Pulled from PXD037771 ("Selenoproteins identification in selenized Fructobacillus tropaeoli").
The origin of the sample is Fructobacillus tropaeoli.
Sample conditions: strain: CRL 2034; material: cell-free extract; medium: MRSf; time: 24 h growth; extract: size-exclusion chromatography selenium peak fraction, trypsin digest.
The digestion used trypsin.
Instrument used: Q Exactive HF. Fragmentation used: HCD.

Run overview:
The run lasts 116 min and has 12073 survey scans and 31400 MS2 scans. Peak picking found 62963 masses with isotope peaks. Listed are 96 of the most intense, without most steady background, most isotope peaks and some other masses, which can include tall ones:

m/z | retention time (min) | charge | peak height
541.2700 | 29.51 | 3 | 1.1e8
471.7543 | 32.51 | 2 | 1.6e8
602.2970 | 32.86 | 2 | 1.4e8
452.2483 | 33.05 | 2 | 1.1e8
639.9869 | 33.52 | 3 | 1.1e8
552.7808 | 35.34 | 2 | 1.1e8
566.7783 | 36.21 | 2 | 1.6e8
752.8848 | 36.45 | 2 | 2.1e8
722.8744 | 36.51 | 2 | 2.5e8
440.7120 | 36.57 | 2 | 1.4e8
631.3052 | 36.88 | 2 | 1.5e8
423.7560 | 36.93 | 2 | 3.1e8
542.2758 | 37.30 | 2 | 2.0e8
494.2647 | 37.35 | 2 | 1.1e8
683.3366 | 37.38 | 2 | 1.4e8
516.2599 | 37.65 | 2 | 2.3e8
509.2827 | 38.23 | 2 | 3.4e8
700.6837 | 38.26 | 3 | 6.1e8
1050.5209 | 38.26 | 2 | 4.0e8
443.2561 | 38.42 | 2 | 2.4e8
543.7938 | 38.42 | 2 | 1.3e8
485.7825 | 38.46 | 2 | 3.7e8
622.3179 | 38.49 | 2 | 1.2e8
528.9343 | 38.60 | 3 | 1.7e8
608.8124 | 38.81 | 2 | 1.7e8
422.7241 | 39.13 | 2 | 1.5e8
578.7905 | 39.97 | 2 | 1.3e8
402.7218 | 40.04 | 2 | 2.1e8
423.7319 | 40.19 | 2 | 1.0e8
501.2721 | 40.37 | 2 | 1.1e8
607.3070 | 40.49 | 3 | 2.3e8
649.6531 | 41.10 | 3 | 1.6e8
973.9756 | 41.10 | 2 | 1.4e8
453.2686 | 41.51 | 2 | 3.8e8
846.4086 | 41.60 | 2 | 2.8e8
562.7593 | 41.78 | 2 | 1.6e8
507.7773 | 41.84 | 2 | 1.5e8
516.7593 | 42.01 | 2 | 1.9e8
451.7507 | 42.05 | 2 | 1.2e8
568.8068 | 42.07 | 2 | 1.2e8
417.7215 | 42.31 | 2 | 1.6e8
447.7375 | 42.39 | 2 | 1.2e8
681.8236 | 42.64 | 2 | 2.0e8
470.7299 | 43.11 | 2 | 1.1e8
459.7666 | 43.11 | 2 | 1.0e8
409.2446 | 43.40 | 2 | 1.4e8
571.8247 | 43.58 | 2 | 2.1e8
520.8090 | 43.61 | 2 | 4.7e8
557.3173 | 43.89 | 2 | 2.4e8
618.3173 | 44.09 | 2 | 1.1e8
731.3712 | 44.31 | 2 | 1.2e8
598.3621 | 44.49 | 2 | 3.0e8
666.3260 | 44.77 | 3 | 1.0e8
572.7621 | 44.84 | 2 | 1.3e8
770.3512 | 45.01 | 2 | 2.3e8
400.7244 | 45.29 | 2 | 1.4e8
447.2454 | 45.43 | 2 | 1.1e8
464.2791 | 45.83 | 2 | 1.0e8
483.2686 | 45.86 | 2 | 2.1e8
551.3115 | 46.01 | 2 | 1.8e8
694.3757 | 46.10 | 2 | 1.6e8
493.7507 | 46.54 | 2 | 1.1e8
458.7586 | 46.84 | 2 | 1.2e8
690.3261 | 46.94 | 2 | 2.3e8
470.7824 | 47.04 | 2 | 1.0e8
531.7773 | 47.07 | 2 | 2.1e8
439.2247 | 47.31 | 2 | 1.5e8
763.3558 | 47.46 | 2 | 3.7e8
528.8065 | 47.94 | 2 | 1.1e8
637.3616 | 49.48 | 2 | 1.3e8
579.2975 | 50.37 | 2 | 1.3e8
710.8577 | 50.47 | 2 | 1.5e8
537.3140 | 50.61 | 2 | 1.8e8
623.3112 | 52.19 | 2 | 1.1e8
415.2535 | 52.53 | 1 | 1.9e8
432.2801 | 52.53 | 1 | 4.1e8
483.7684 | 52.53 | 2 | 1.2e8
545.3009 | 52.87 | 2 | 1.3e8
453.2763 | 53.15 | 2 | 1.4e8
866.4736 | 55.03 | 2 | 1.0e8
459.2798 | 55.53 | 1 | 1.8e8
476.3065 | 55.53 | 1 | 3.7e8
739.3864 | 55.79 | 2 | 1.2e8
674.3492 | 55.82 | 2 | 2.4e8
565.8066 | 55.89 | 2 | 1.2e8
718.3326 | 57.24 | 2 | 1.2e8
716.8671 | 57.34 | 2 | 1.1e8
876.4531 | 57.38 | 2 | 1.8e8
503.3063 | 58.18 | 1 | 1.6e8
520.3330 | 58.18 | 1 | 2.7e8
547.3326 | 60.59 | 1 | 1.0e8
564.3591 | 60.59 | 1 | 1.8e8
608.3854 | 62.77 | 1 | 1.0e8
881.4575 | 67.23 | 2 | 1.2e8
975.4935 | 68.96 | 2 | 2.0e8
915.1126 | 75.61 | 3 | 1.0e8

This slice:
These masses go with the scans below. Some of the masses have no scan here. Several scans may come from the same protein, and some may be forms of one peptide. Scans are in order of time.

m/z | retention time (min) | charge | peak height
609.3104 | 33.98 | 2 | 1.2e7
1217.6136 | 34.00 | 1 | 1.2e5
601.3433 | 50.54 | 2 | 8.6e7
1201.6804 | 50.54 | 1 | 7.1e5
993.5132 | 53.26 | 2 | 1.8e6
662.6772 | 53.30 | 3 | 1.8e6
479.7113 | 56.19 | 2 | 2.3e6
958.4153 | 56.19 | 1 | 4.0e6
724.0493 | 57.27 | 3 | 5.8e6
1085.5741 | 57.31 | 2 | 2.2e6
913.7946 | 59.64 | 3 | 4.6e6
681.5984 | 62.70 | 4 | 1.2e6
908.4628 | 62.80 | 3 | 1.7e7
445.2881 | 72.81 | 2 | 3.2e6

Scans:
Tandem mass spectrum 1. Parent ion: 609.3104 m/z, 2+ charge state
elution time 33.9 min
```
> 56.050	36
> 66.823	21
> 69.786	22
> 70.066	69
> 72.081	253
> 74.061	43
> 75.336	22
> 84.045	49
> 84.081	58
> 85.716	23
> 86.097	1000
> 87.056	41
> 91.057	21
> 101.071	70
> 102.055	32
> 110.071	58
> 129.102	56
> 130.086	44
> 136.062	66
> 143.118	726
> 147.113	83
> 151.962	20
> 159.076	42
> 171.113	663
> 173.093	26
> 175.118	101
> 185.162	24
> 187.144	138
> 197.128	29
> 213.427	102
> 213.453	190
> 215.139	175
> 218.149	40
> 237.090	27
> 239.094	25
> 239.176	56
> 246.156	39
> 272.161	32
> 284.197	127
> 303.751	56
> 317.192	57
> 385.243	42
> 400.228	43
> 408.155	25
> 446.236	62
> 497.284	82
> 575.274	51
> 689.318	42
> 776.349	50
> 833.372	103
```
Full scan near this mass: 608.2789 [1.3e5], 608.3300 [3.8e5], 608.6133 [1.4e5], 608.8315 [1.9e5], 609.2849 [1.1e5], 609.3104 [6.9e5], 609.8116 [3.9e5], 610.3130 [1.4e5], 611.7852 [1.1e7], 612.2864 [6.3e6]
Matched peaks:
| m/z | ion |
|---|---|
| 175.118 | y1 +R |
| 246.156 | y2 +A |
| 317.192 | y3 +A |
| 446.236 | y4 +E |
| 575.274 | y5 +E |
| 689.318 | y6 +N |
| 776.349 | y7 +S |
| 833.372 | y8 +G |
| 171.113 | b2 +AV |
| 284.197 | b3 +L |
| 385.243 | b4 +T |
| 143.118 | a2 |
| 159.076 | internal-TG |
| 187.144 | internal-LT-CO |
| 197.128 | internal-LT-H2O |
| 215.139 | internal-LT |
| 272.161 | internal-LTG |
| 72.081 | imm V |
| 74.061 | imm T |
| 84.045 | imm E-H2O |
| 86.097 | imm L/I |
| 87.056 | imm N |
| 102.055 | imm E |
ID: AVLTGSNEEAAR, probability 99%
From: Elongation factor Ts (tsf, A0A3F3GZQ5)

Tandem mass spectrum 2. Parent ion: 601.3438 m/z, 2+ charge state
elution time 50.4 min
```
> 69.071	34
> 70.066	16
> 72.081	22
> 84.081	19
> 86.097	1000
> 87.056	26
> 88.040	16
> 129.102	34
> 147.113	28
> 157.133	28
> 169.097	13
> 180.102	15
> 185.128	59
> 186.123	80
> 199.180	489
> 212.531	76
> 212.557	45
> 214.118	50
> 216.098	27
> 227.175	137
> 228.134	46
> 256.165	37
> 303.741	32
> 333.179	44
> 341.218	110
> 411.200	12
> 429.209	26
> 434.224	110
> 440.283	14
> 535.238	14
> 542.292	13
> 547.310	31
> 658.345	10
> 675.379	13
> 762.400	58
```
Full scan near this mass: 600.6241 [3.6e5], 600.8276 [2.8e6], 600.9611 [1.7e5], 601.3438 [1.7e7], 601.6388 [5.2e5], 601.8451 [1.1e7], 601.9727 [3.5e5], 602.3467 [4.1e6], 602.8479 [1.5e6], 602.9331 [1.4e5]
Matched peaks:
| m/z | ion |
|---|---|
| 147.113 | y1 +K |
| 333.179 | y3 +GE |
| 434.224 | y4 +T |
| 547.310 | y5 +I |
| 675.379 | y6 +Q |
| 762.400 | y7 +S |
| 227.175 | b2 +II |
| 341.218 | b3 +N |
| 440.283 | b4 +V |
| 129.102 | y1-H2O |
| 658.345 | y6-NH3 |
| 199.180 | a2 |
| 186.123 | internal-NV-CO |
| 214.118 | internal-NV |
| 216.098 | internal-SQ |
| 228.134 | internal-IN |
| 429.209 | internal-NVSQ |
| 72.081 | imm V |
| 84.081 | imm K-NH3 |
| 86.097 | imm L/I |
| 87.056 | imm N |
ID: IINVSQITGEK, probability 99%
From: Elongation factor Ts (tsf, A0A3F3GZQ5)

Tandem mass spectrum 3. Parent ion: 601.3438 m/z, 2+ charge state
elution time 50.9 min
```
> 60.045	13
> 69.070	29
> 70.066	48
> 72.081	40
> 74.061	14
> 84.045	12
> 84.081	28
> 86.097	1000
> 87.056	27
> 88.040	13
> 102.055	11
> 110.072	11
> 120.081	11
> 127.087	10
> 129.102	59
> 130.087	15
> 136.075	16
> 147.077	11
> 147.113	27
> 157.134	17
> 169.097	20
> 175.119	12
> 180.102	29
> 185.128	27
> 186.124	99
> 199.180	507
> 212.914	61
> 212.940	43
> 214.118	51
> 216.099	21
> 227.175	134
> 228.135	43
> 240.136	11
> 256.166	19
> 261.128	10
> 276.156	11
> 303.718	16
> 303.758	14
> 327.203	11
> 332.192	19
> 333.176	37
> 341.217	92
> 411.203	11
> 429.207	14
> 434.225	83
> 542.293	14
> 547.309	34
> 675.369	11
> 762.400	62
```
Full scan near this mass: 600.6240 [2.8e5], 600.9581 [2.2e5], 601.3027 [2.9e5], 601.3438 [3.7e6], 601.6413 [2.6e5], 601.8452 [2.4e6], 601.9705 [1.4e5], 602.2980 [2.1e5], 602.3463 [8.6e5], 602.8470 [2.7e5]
Same precursor as scan 2 and at about the same time. Shared peaks include scan 2's b2, b3, y1, y3, y4, y5, y6 and y7.
Matched peaks:
| m/z | ion |
|---|---|
| 147.113 | y1 +K |
| 276.156 | y2 +E |
| 333.176 | y3 +G |
| 434.225 | y4 +T |
| 547.309 | y5 +I |
| 675.369 | y6 +Q |
| 762.400 | y7 +S |
| 227.175 | b2 +II |
| 341.217 | b3 +N |
| 129.102 | y1-H2O |
| 130.087 | y1-NH3 |
| 199.180 | a2 |
| 186.124 | internal-NV-CO |
| 214.118 | internal-NV |
| 216.099 | internal-SQ |
| 228.135 | internal-IN |
| 327.203 | internal-INV |
| 429.207 | internal-NVSQ |
| 60.045 | imm S |
| 72.081 | imm V |
| 74.061 | imm T |
| 84.045 | imm E-H2O |
| 84.081 | imm K-NH3 |
| 86.097 | imm L/I |
| 87.056 | imm N |
| 102.055 | imm E |
ID: IINVSQITGEK, probability 99%
From: Elongation factor Ts (tsf, A0A3F3GZQ5)

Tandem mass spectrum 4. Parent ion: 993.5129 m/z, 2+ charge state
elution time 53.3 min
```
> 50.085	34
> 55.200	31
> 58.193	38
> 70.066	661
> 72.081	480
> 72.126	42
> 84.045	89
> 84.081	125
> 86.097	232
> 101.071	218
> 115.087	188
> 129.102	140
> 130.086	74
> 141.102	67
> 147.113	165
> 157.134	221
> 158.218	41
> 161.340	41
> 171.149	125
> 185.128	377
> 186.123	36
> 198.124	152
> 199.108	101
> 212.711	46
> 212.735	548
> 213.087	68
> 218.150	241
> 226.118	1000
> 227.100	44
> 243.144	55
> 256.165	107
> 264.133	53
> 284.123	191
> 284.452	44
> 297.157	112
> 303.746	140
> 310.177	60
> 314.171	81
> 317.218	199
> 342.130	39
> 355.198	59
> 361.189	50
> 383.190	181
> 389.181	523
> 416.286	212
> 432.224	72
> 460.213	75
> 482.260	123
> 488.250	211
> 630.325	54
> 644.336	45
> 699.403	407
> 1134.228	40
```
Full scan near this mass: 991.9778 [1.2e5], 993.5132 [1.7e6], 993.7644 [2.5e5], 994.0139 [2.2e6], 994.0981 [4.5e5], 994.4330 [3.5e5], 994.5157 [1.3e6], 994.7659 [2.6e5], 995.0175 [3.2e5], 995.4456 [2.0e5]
Matched peaks:
| m/z | ion |
|---|---|
| 147.113 | y1 +K |
| 218.150 | y2 +A |
| 317.218 | y3 +V |
| 416.286 | y4 +V |
| 699.403 | y7 +PAD |
| 185.128 | b2 +AI |
| 256.165 | b3 +A |
| 644.336 | b6 +PQY |
| 129.102 | y1-H2O |
| 130.086 | y1-NH3 |
| 157.134 | a2 |
| 284.123 | internal-PAD |
| 297.157 | internal-APQ |
| 314.171 | internal-DVV |
| 383.190 | internal-VPAD |
| 389.181 | internal-PQY |
| 482.260 | internal-PADVV |
| 488.250 | internal-PQYV |
| 70.066 | imm P |
| 72.081 | imm V |
| 84.045 | imm Q-NH3 |
| 84.081 | imm K-NH3 |
| 86.097 | imm L/I |
| 101.071 | imm Q |
ID: AIAPQYVSDDQVPADVVAK, probability 90%
From: Elongation factor Ts (tsf, A0A3F3GZQ5)

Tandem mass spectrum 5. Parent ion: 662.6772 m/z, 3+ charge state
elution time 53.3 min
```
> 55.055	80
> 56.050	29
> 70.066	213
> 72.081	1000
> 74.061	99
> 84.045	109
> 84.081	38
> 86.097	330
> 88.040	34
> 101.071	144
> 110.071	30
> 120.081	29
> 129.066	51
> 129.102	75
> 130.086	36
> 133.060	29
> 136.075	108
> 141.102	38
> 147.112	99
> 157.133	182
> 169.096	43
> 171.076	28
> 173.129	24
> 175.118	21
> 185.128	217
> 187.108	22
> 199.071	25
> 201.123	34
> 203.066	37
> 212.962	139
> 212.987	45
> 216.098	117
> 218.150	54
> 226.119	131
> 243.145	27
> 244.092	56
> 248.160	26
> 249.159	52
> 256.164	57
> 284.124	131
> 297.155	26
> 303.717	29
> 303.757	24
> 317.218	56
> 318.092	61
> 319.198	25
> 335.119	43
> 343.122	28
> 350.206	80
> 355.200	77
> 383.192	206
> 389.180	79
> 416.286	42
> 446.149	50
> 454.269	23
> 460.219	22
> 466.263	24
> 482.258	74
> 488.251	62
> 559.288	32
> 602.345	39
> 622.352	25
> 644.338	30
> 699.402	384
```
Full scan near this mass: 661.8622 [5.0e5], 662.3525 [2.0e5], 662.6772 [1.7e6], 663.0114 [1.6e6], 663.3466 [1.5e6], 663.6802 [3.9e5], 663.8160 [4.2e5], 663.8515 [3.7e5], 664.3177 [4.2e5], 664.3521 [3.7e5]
Same neutral mass as scan 4, in a different charge state and at about the same time. The peaks in common include that scan's b2, b3, b6, y1, y2, y3, y4 and y7.
Matched peaks:
| m/z | ion |
|---|---|
| 147.112 | y1 +K |
| 74.061 | y1++ |
| 218.150 | y2 +A |
| 317.218 | y3 +V |
| 416.286 | y4 +V |
| 602.345 | y6 +AD |
| 699.402 | y7 +P |
| 350.206 | y7++ |
| 185.128 | b2 +AI |
| 256.164 | b3 +A |
| 644.338 | b6 +PQY |
| 129.102 | y1-H2O |
| 130.086 | y1-NH3 |
| 201.123 | y2-NH3 |
| 157.133 | a2 |
| 141.102 | internal-AP-CO |
| 169.096 | internal-AP |
| 187.108 | internal-VS |
| 203.066 | internal-SD |
| 216.098 | internal-DQ-CO |
| 226.119 | internal-PQ |
| 244.092 | internal-DQ |
| 284.124 | internal-PAD |
| 297.155 | internal-APQ |
| 318.092 | internal-SDD |
| 383.192 | internal-VPAD |
| 389.180 | internal-PQY |
| 446.149 | internal-SDDQ |
| 460.219 | internal-APQY |
| 482.258 | internal-PADVV |
| 488.251 | internal-PQYV |
| 70.066 | imm P |
| 72.081 | imm V |
| 84.045 | imm Q-NH3 |
| 84.081 | imm K-NH3 |
| 86.097 | imm L/I |
| 88.040 | imm D |
| 101.071 | imm Q |
| 136.075 | imm Y |
ID: AIAPQYVSDDQVPADVVAK, probability 99%
From: Elongation factor Ts (tsf, A0A3F3GZQ5)

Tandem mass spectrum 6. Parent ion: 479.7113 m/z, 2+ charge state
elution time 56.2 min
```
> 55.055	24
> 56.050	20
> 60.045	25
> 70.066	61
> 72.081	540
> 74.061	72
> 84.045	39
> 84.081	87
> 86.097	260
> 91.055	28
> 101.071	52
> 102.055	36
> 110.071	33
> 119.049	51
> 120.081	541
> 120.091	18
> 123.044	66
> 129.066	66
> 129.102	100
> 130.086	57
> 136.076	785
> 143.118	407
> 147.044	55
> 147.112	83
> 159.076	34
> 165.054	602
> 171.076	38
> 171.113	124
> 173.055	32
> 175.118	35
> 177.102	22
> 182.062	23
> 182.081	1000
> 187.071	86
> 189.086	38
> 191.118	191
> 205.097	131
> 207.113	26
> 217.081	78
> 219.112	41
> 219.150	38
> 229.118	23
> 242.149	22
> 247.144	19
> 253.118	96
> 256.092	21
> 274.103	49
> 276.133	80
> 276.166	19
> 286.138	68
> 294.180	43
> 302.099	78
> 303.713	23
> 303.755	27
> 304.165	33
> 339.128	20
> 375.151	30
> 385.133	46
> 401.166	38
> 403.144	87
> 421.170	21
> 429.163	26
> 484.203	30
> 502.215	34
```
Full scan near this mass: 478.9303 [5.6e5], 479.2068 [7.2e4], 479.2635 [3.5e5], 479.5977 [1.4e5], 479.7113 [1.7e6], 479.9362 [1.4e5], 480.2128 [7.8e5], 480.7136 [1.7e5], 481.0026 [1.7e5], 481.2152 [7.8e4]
Matched peaks:
| m/z | ion |
|---|---|
| 182.081 | y1 +Y |
| 253.118 | y2 +A |
| 217.081 | b2 +TD |
| 274.103 | b3 +G |
| 403.144 | b4 +E |
| 502.215 | b5 +V |
| 256.092 | b3-H2O |
| 385.133 | b4-H2O |
| 484.203 | b5-H2O |
| 74.061 | a1 |
| 189.086 | a2 |
| 375.151 | a4 |
| 101.071 | internal-GA-CO |
| 129.066 | internal-GA |
| 159.076 | internal-GE-CO |
| 173.055 | internal-DG |
| 177.102 | internal-FG-CO |
| 187.071 | internal-GE |
| 205.097 | internal-FG |
| 219.150 | internal-VF-CO |
| 229.118 | internal-EV |
| 247.144 | internal-VF |
| 276.133 | internal-FGA |
| 286.138 | internal-GEV |
| 302.099 | internal-DGE |
| 304.165 | internal-VFG |
| 401.166 | internal-DGEV |
| 72.081 | imm V |
| 84.045 | imm E-H2O |
| 102.055 | imm E |
| 120.081 | imm F |
| 136.076 | imm Y |
ID: TDGEVFGAY, probability 99%
From: Elongation factor Ts (tsf, A0A3F3GZQ5)

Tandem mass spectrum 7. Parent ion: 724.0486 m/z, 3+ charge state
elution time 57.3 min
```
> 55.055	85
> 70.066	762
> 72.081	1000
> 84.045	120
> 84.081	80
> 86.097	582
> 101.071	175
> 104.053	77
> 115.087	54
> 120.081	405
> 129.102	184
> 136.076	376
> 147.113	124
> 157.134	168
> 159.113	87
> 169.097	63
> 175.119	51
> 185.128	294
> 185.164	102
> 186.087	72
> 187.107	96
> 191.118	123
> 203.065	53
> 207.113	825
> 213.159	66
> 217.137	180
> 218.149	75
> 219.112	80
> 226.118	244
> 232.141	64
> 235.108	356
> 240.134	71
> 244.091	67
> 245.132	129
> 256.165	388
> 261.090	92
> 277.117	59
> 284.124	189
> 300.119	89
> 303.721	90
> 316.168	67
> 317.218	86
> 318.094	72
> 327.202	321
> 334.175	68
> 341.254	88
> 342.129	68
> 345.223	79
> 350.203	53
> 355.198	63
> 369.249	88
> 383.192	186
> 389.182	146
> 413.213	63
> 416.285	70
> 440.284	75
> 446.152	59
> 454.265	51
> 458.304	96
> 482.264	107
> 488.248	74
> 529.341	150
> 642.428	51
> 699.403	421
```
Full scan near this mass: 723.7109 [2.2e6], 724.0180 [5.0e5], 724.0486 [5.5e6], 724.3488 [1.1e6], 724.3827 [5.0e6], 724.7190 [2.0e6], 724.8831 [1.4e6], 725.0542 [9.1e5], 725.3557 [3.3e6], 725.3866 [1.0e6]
Compared with scan 4, this peptide measures about 184.11 Da heavier. The peaks in common include that scan's y1, y2, y3, y4 and y7. Moved by the same mass: that scan's b2 to 369.249 (b4 here), b3 to 440.284 (b5 here).
Matched peaks:
| m/z | ion |
|---|---|
| 147.113 | y1 +K |
| 218.149 | y2 +A |
| 317.218 | y3 +V |
| 159.113 | y3++ |
| 416.285 | y4 +V |
| 699.403 | y7 +PAD |
| 350.203 | y7++ |
| 185.128 | b2 +IA |
| 256.165 | b3 +A |
| 369.249 | b4 +I |
| 440.284 | b5 +A |
| 129.102 | y1-H2O |
| 157.134 | a2 |
| 341.254 | a4 |
| 169.097 | internal-AP |
| 187.107 | internal-VS |
| 203.065 | internal-SD |
| 226.118 | internal-PQ |
| 244.091 | internal-DQ |
| 284.124 | internal-PAD |
| 318.094 | internal-SDD |
| 327.202 | internal-AAIA |
| 383.192 | internal-VPAD |
| 389.182 | internal-PQY |
| 446.152 | internal-SDDQ |
| 488.248 | internal-PQYV |
| 70.066 | imm P |
| 72.081 | imm V |
| 84.045 | imm Q-NH3 |
| 84.081 | imm K-NH3 |
| 86.097 | imm L/I |
| 101.071 | imm Q |
| 136.076 | imm Y |
ID: IAAIAPQYVSDDQVPADVVAK, probability 90%
From: Elongation factor Ts (tsf, A0A3F3GZQ5)

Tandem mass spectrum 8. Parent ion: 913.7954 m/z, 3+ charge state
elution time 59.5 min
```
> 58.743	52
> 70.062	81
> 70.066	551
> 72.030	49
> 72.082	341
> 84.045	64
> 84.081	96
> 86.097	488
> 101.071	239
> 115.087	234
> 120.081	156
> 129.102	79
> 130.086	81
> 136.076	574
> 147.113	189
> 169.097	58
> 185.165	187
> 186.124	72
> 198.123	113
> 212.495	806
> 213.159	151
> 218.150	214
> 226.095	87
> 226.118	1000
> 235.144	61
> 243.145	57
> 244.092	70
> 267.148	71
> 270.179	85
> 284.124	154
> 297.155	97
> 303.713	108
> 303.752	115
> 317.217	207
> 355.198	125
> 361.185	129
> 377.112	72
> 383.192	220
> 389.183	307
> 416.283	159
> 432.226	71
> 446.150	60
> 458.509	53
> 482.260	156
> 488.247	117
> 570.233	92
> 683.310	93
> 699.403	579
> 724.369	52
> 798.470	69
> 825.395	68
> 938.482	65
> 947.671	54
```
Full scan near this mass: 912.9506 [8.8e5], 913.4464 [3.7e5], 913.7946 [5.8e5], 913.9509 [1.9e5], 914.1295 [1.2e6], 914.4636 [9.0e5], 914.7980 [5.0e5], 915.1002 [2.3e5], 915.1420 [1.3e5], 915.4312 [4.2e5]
Relative to scan 7, the neutral mass is about 569.24 Da heavier. Shared peaks include that scan's y1, y2, y3, y4 and y7. Moved by the same mass: that scan's b3 to 825.395 (b8 here), b4 to 938.482 (b9 here).
Matched peaks:
| m/z | ion |
|---|---|
| 147.113 | y1 +K |
| 218.150 | y2 +A |
| 317.217 | y3 +V |
| 416.283 | y4 +V |
| 699.403 | y7 +PAD |
| 798.470 | y8 +V |
| 570.233 | b5 |
| 683.310 | b6 +I |
| 825.395 | b8 +AA |
| 938.482 | b9 +I |
| 129.102 | y1-H2O |
| 130.086 | y1-NH3 |
| 270.179 | internal-VVA |
| 284.124 | internal-PAD |
| 297.155 | internal-APQ |
| 383.192 | internal-VPAD |
| 389.183 | internal-PQY |
| 446.150 | internal-SDDQ |
| 482.260 | internal-PADVV |
| 488.247 | internal-PQYV |
| 70.066 | imm P |
| 72.082 | imm V |
| 84.045 | imm Q-NH3 |
| 84.081 | imm K-NH3 |
| 86.097 | imm L/I |
| 101.071 | imm Q |
| 136.076 | imm Y |
ID: DVAM(+15.99)HIAAIAPQYVSDDQVPADVVAK, probability 90%
From: Elongation factor Ts (tsf, A0A3F3GZQ5)

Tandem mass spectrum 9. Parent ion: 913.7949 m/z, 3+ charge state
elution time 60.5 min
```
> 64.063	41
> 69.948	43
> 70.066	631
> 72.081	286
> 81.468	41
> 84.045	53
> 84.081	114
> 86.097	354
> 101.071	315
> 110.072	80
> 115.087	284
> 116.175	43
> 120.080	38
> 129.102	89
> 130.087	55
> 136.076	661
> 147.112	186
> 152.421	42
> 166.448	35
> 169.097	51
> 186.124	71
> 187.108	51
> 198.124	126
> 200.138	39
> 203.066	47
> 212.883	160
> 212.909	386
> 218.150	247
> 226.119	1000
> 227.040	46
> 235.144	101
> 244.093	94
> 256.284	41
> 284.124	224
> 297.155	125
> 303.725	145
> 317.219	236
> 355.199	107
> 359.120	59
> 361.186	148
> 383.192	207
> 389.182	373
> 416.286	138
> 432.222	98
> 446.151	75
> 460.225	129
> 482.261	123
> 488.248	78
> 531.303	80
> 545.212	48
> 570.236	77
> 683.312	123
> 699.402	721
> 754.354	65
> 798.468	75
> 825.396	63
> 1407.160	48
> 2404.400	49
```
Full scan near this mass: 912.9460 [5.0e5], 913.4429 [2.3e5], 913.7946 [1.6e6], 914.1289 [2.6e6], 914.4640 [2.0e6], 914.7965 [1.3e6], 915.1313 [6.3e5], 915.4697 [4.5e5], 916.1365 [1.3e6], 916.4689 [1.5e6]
Same precursor as scan 8. The peaks in common include scan 8's b6, b8, y1, y2, y3, y4, y7 and y8.
Matched peaks:
| m/z | ion |
|---|---|
| 147.112 | y1 +K |
| 218.150 | y2 +A |
| 317.219 | y3 +V |
| 416.286 | y4 +V |
| 699.402 | y7 +PAD |
| 798.468 | y8 +V |
| 570.236 | b5 |
| 683.312 | b6 +I |
| 754.354 | b7 +A |
| 825.396 | b8 +A |
| 129.102 | y1-H2O |
| 130.087 | y1-NH3 |
| 200.138 | y2-H2O |
| 187.108 | a2 |
| 169.097 | internal-AP |
| 198.124 | internal-PQ-CO |
| 203.066 | internal-SD |
| 226.119 | internal-PQ |
| 244.093 | internal-DQ |
| 284.124 | internal-PAD |
| 297.155 | internal-APQ |
| 359.120 | internal-DDQ |
| 383.192 | internal-VPAD |
| 389.182 | internal-PQY |
| 446.151 | internal-SDDQ |
| 482.261 | internal-PADVV |
| 488.248 | internal-PQYV |
| 70.066 | imm P |
| 72.081 | imm V |
| 84.045 | imm Q-NH3 |
| 84.081 | imm K-NH3 |
| 86.097 | imm L/I |
| 101.071 | imm Q |
| 110.072 | imm H |
| 136.076 | imm Y |
ID: DVAM(+15.99)HIAAIAPQYVSDDQVPADVVAK, probability 90%
From: Elongation factor Ts (tsf, A0A3F3GZQ5)

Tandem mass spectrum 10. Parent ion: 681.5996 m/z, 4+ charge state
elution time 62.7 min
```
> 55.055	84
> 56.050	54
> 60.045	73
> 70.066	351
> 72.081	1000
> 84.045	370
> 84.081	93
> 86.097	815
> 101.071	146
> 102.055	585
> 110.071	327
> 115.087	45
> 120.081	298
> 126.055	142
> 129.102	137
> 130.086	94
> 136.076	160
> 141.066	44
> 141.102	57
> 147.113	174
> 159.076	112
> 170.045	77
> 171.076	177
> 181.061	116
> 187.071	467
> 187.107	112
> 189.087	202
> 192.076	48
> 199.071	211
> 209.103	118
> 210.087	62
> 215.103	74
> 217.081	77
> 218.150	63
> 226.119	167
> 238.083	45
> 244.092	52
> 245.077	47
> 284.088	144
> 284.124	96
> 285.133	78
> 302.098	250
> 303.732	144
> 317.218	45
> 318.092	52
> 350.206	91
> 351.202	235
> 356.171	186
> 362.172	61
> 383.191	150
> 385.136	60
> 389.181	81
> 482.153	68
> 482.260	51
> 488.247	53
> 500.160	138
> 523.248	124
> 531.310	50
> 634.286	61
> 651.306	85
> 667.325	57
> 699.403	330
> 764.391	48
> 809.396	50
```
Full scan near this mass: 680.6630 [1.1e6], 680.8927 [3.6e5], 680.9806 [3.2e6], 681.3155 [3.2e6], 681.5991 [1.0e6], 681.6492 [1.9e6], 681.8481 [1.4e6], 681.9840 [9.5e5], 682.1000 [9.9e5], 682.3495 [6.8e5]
Against scan 9, this peptide measures about 15.99 Da lighter. The peaks in common include that scan's y1, y2, y3 and y7. Shifted by that mass: scan 9's b6 to 667.325, b8 to 809.396.
Matched peaks:
| m/z | ion |
|---|---|
| 147.113 | y1 +K |
| 218.150 | y2 +A |
| 317.218 | y3 +V |
| 531.310 | y5 +DV |
| 699.403 | y7 +PA |
| 350.206 | y7++ |
| 215.103 | b2 +DV |
| 667.325 | b6 |
| 809.396 | b8 +AA |
| 129.102 | y1-H2O |
| 130.086 | y1-NH3 |
| 187.107 | a2 |
| 284.124 | internal-PAD |
| 318.092 | internal-SDD |
| 383.191 | internal-VPAD |
| 389.181 | internal-PQY |
| 482.260 | internal-PADVV |
| 488.247 | internal-PQYV |
| 60.045 | imm S |
| 70.066 | imm P |
| 72.081 | imm V |
| 84.045 | imm Q-NH3 |
| 84.081 | imm K-NH3 |
| 86.097 | imm L/I |
| 101.071 | imm Q |
| 110.071 | imm H |
| 136.076 | imm Y |
ID: DVAMHIAAIAPQYVSDDQVPADVVAK, probability 90%
From: Elongation factor Ts (tsf, A0A3F3GZQ5)
Likely interfering peptide: ESGEDVFAHFSAIQGDGFK [z=3] - b2 217.081, y3 351.202, y5 523.248, y6 651.306, y7 764.391

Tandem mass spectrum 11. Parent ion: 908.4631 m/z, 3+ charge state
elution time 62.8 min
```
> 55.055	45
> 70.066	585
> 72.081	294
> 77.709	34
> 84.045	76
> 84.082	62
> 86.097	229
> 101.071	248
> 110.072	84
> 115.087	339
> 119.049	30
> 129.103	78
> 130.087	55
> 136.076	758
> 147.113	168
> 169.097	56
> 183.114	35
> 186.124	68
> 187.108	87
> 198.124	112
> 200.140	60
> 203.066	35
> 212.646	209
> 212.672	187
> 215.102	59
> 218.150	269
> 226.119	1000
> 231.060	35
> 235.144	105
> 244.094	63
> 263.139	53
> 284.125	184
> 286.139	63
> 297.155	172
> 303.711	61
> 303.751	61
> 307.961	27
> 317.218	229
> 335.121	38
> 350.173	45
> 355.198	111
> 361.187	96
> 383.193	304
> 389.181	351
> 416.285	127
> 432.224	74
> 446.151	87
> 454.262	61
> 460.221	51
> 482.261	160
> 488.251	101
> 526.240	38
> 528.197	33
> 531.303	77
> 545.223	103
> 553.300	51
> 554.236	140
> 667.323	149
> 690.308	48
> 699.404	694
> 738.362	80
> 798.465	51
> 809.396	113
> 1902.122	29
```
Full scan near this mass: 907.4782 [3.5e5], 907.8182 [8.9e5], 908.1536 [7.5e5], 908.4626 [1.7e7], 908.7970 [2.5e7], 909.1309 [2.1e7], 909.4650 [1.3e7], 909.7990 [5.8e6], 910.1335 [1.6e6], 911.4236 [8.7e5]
The same neutral mass as scan 10, in a different charge state and at about the same time. The peaks in common include scan 10's b2, b6, b8, y1, y2, y3 and y7.
Matched peaks:
| m/z | ion |
|---|---|
| 147.113 | y1 +K |
| 218.150 | y2 +A |
| 317.218 | y3 +V |
| 416.285 | y4 +V |
| 699.404 | y7 +PAD |
| 798.465 | y8 +V |
| 215.102 | b2 +DV |
| 286.139 | b3 +A |
| 554.236 | b5 +MH |
| 667.323 | b6 +I |
| 738.362 | b7 +A |
| 809.396 | b8 +A |
| 129.103 | y1-H2O |
| 130.087 | y1-NH3 |
| 200.140 | y2-H2O |
| 488.251 | b10-H2O++ |
| 187.108 | a2 |
| 526.240 | a5 |
| 169.097 | internal-AP |
| 198.124 | internal-PQ-CO |
| 203.066 | internal-SD |
| 226.119 | internal-PQ |
| 231.060 | internal-DD |
| 235.144 | internal-YV-CO |
| 244.094 | internal-DQ |
| 263.139 | internal-YV |
| 284.125 | internal-PAD |
| 297.155 | internal-APQ |
| 350.173 | internal-YVS |
| 383.193 | internal-VPAD |
| 389.181 | internal-PQY |
| 446.151 | internal-SDDQ |
| 460.221 | internal-APQY |
| 482.261 | internal-PADVV |
| 553.300 | internal-PADVVA |
| 690.308 | internal-PQYVSD |
| 70.066 | imm P |
| 72.081 | imm V |
| 84.045 | imm Q-NH3 |
| 84.082 | imm K-NH3 |
| 86.097 | imm L/I |
| 101.071 | imm Q |
| 110.072 | imm H |
| 136.076 | imm Y |
ID: DVAMHIAAIAPQYVSDDQVPADVVAK, probability 90%
From: Elongation factor Ts (tsf, A0A3F3GZQ5)

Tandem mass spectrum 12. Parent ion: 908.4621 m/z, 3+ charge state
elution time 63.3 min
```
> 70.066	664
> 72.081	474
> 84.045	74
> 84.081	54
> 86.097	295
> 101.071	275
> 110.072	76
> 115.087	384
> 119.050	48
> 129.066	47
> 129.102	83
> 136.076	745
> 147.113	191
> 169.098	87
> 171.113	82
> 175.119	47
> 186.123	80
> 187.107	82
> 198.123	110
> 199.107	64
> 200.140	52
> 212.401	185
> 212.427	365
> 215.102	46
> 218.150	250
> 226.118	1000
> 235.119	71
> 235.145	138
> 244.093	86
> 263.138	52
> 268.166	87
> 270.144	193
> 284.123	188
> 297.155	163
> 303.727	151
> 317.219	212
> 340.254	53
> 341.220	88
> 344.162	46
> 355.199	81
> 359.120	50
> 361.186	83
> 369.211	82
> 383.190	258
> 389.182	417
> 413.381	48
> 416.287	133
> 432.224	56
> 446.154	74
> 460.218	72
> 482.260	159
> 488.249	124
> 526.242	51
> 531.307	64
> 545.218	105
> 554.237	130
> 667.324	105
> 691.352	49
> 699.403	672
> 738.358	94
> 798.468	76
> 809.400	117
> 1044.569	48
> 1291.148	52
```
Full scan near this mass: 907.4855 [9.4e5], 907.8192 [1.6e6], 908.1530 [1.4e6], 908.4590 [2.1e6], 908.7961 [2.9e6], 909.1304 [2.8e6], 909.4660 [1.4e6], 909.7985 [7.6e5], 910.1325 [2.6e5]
The same precursor as scan 11 and at about the same time. Shared peaks include scan 11's b7, b8, y1, y2, y3, y4, y7 and y8.
Matched peaks:
| m/z | ion |
|---|---|
| 147.113 | y1 +K |
| 218.150 | y2 +A |
| 317.219 | y3 +V |
| 416.287 | y4 +V |
| 531.307 | y5 +D |
| 699.403 | y7 +PA |
| 798.468 | y8 +V |
| 215.102 | b2 +DV |
| 554.237 | b5 +AMH |
| 667.324 | b6 +I |
| 738.358 | b7 +A |
| 809.400 | b8 +A |
| 691.352 | b13++ |
| 129.102 | y1-H2O |
| 200.140 | y2-H2O |
| 187.107 | a2 |
| 526.242 | a5 |
| 169.098 | internal-AP |
| 171.113 | internal-VA |
| 198.123 | internal-PQ-CO |
| 226.118 | internal-PQ |
| 235.145 | internal-YV-CO |
| 244.093 | internal-DQ |
| 263.138 | internal-YV |
| 268.166 | internal-VPA |
| 284.123 | internal-PAD |
| 297.155 | internal-APQ |
| 359.120 | internal-DDQ |
| 383.190 | internal-VPAD |
| 389.182 | internal-PQY |
| 446.154 | internal-SDDQ |
| 460.218 | internal-APQY |
| 482.260 | internal-PADVV |
| 488.249 | internal-PQYV |
| 70.066 | imm P |
| 72.081 | imm V |
| 84.045 | imm Q-NH3 |
| 84.081 | imm K-NH3 |
| 86.097 | imm L/I |
| 101.071 | imm Q |
| 110.072 | imm H |
| 136.076 | imm Y |
ID: DVAMHIAAIAPQYVSDDQVPADVVAK, probability 99%
From: Elongation factor Ts (tsf, A0A3F3GZQ5)

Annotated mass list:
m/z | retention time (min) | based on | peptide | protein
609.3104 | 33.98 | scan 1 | AVLTGSNEEAAR | tsf
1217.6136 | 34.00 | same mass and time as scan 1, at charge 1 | AVLTGSNEEAAR | tsf
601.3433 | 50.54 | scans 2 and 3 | IINVSQITGEK | tsf
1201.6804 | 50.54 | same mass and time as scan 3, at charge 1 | IINVSQITGEK | tsf
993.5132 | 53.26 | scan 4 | AIAPQYVSDDQVPADVVAK | tsf
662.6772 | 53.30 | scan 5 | AIAPQYVSDDQVPADVVAK | tsf
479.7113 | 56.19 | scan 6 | TDGEVFGAY | tsf
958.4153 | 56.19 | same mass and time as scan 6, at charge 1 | TDGEVFGAY | tsf
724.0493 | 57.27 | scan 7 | IAAIAPQYVSDDQVPADVVAK | tsf
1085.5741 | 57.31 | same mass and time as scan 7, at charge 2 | IAAIAPQYVSDDQVPADVVAK | tsf
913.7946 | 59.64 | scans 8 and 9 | DVAM(+15.99)HIAAIAPQYVSDDQVPADVVAK | tsf
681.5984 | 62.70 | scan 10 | DVAMHIAAIAPQYVSDDQVPADVVAK | tsf
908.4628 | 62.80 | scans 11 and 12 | DVAMHIAAIAPQYVSDDQVPADVVAK | tsf
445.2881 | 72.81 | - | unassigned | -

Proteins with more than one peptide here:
- Scans 1, 2, 3, 4, 5, 6, 7, 8, 9, 10, 11 and 12: 6 peptides of Elongation factor Ts (tsf, A0A3F3GZQ5). These scans cover residues 127-137, 149-157 and 168-205 of its 294 residues.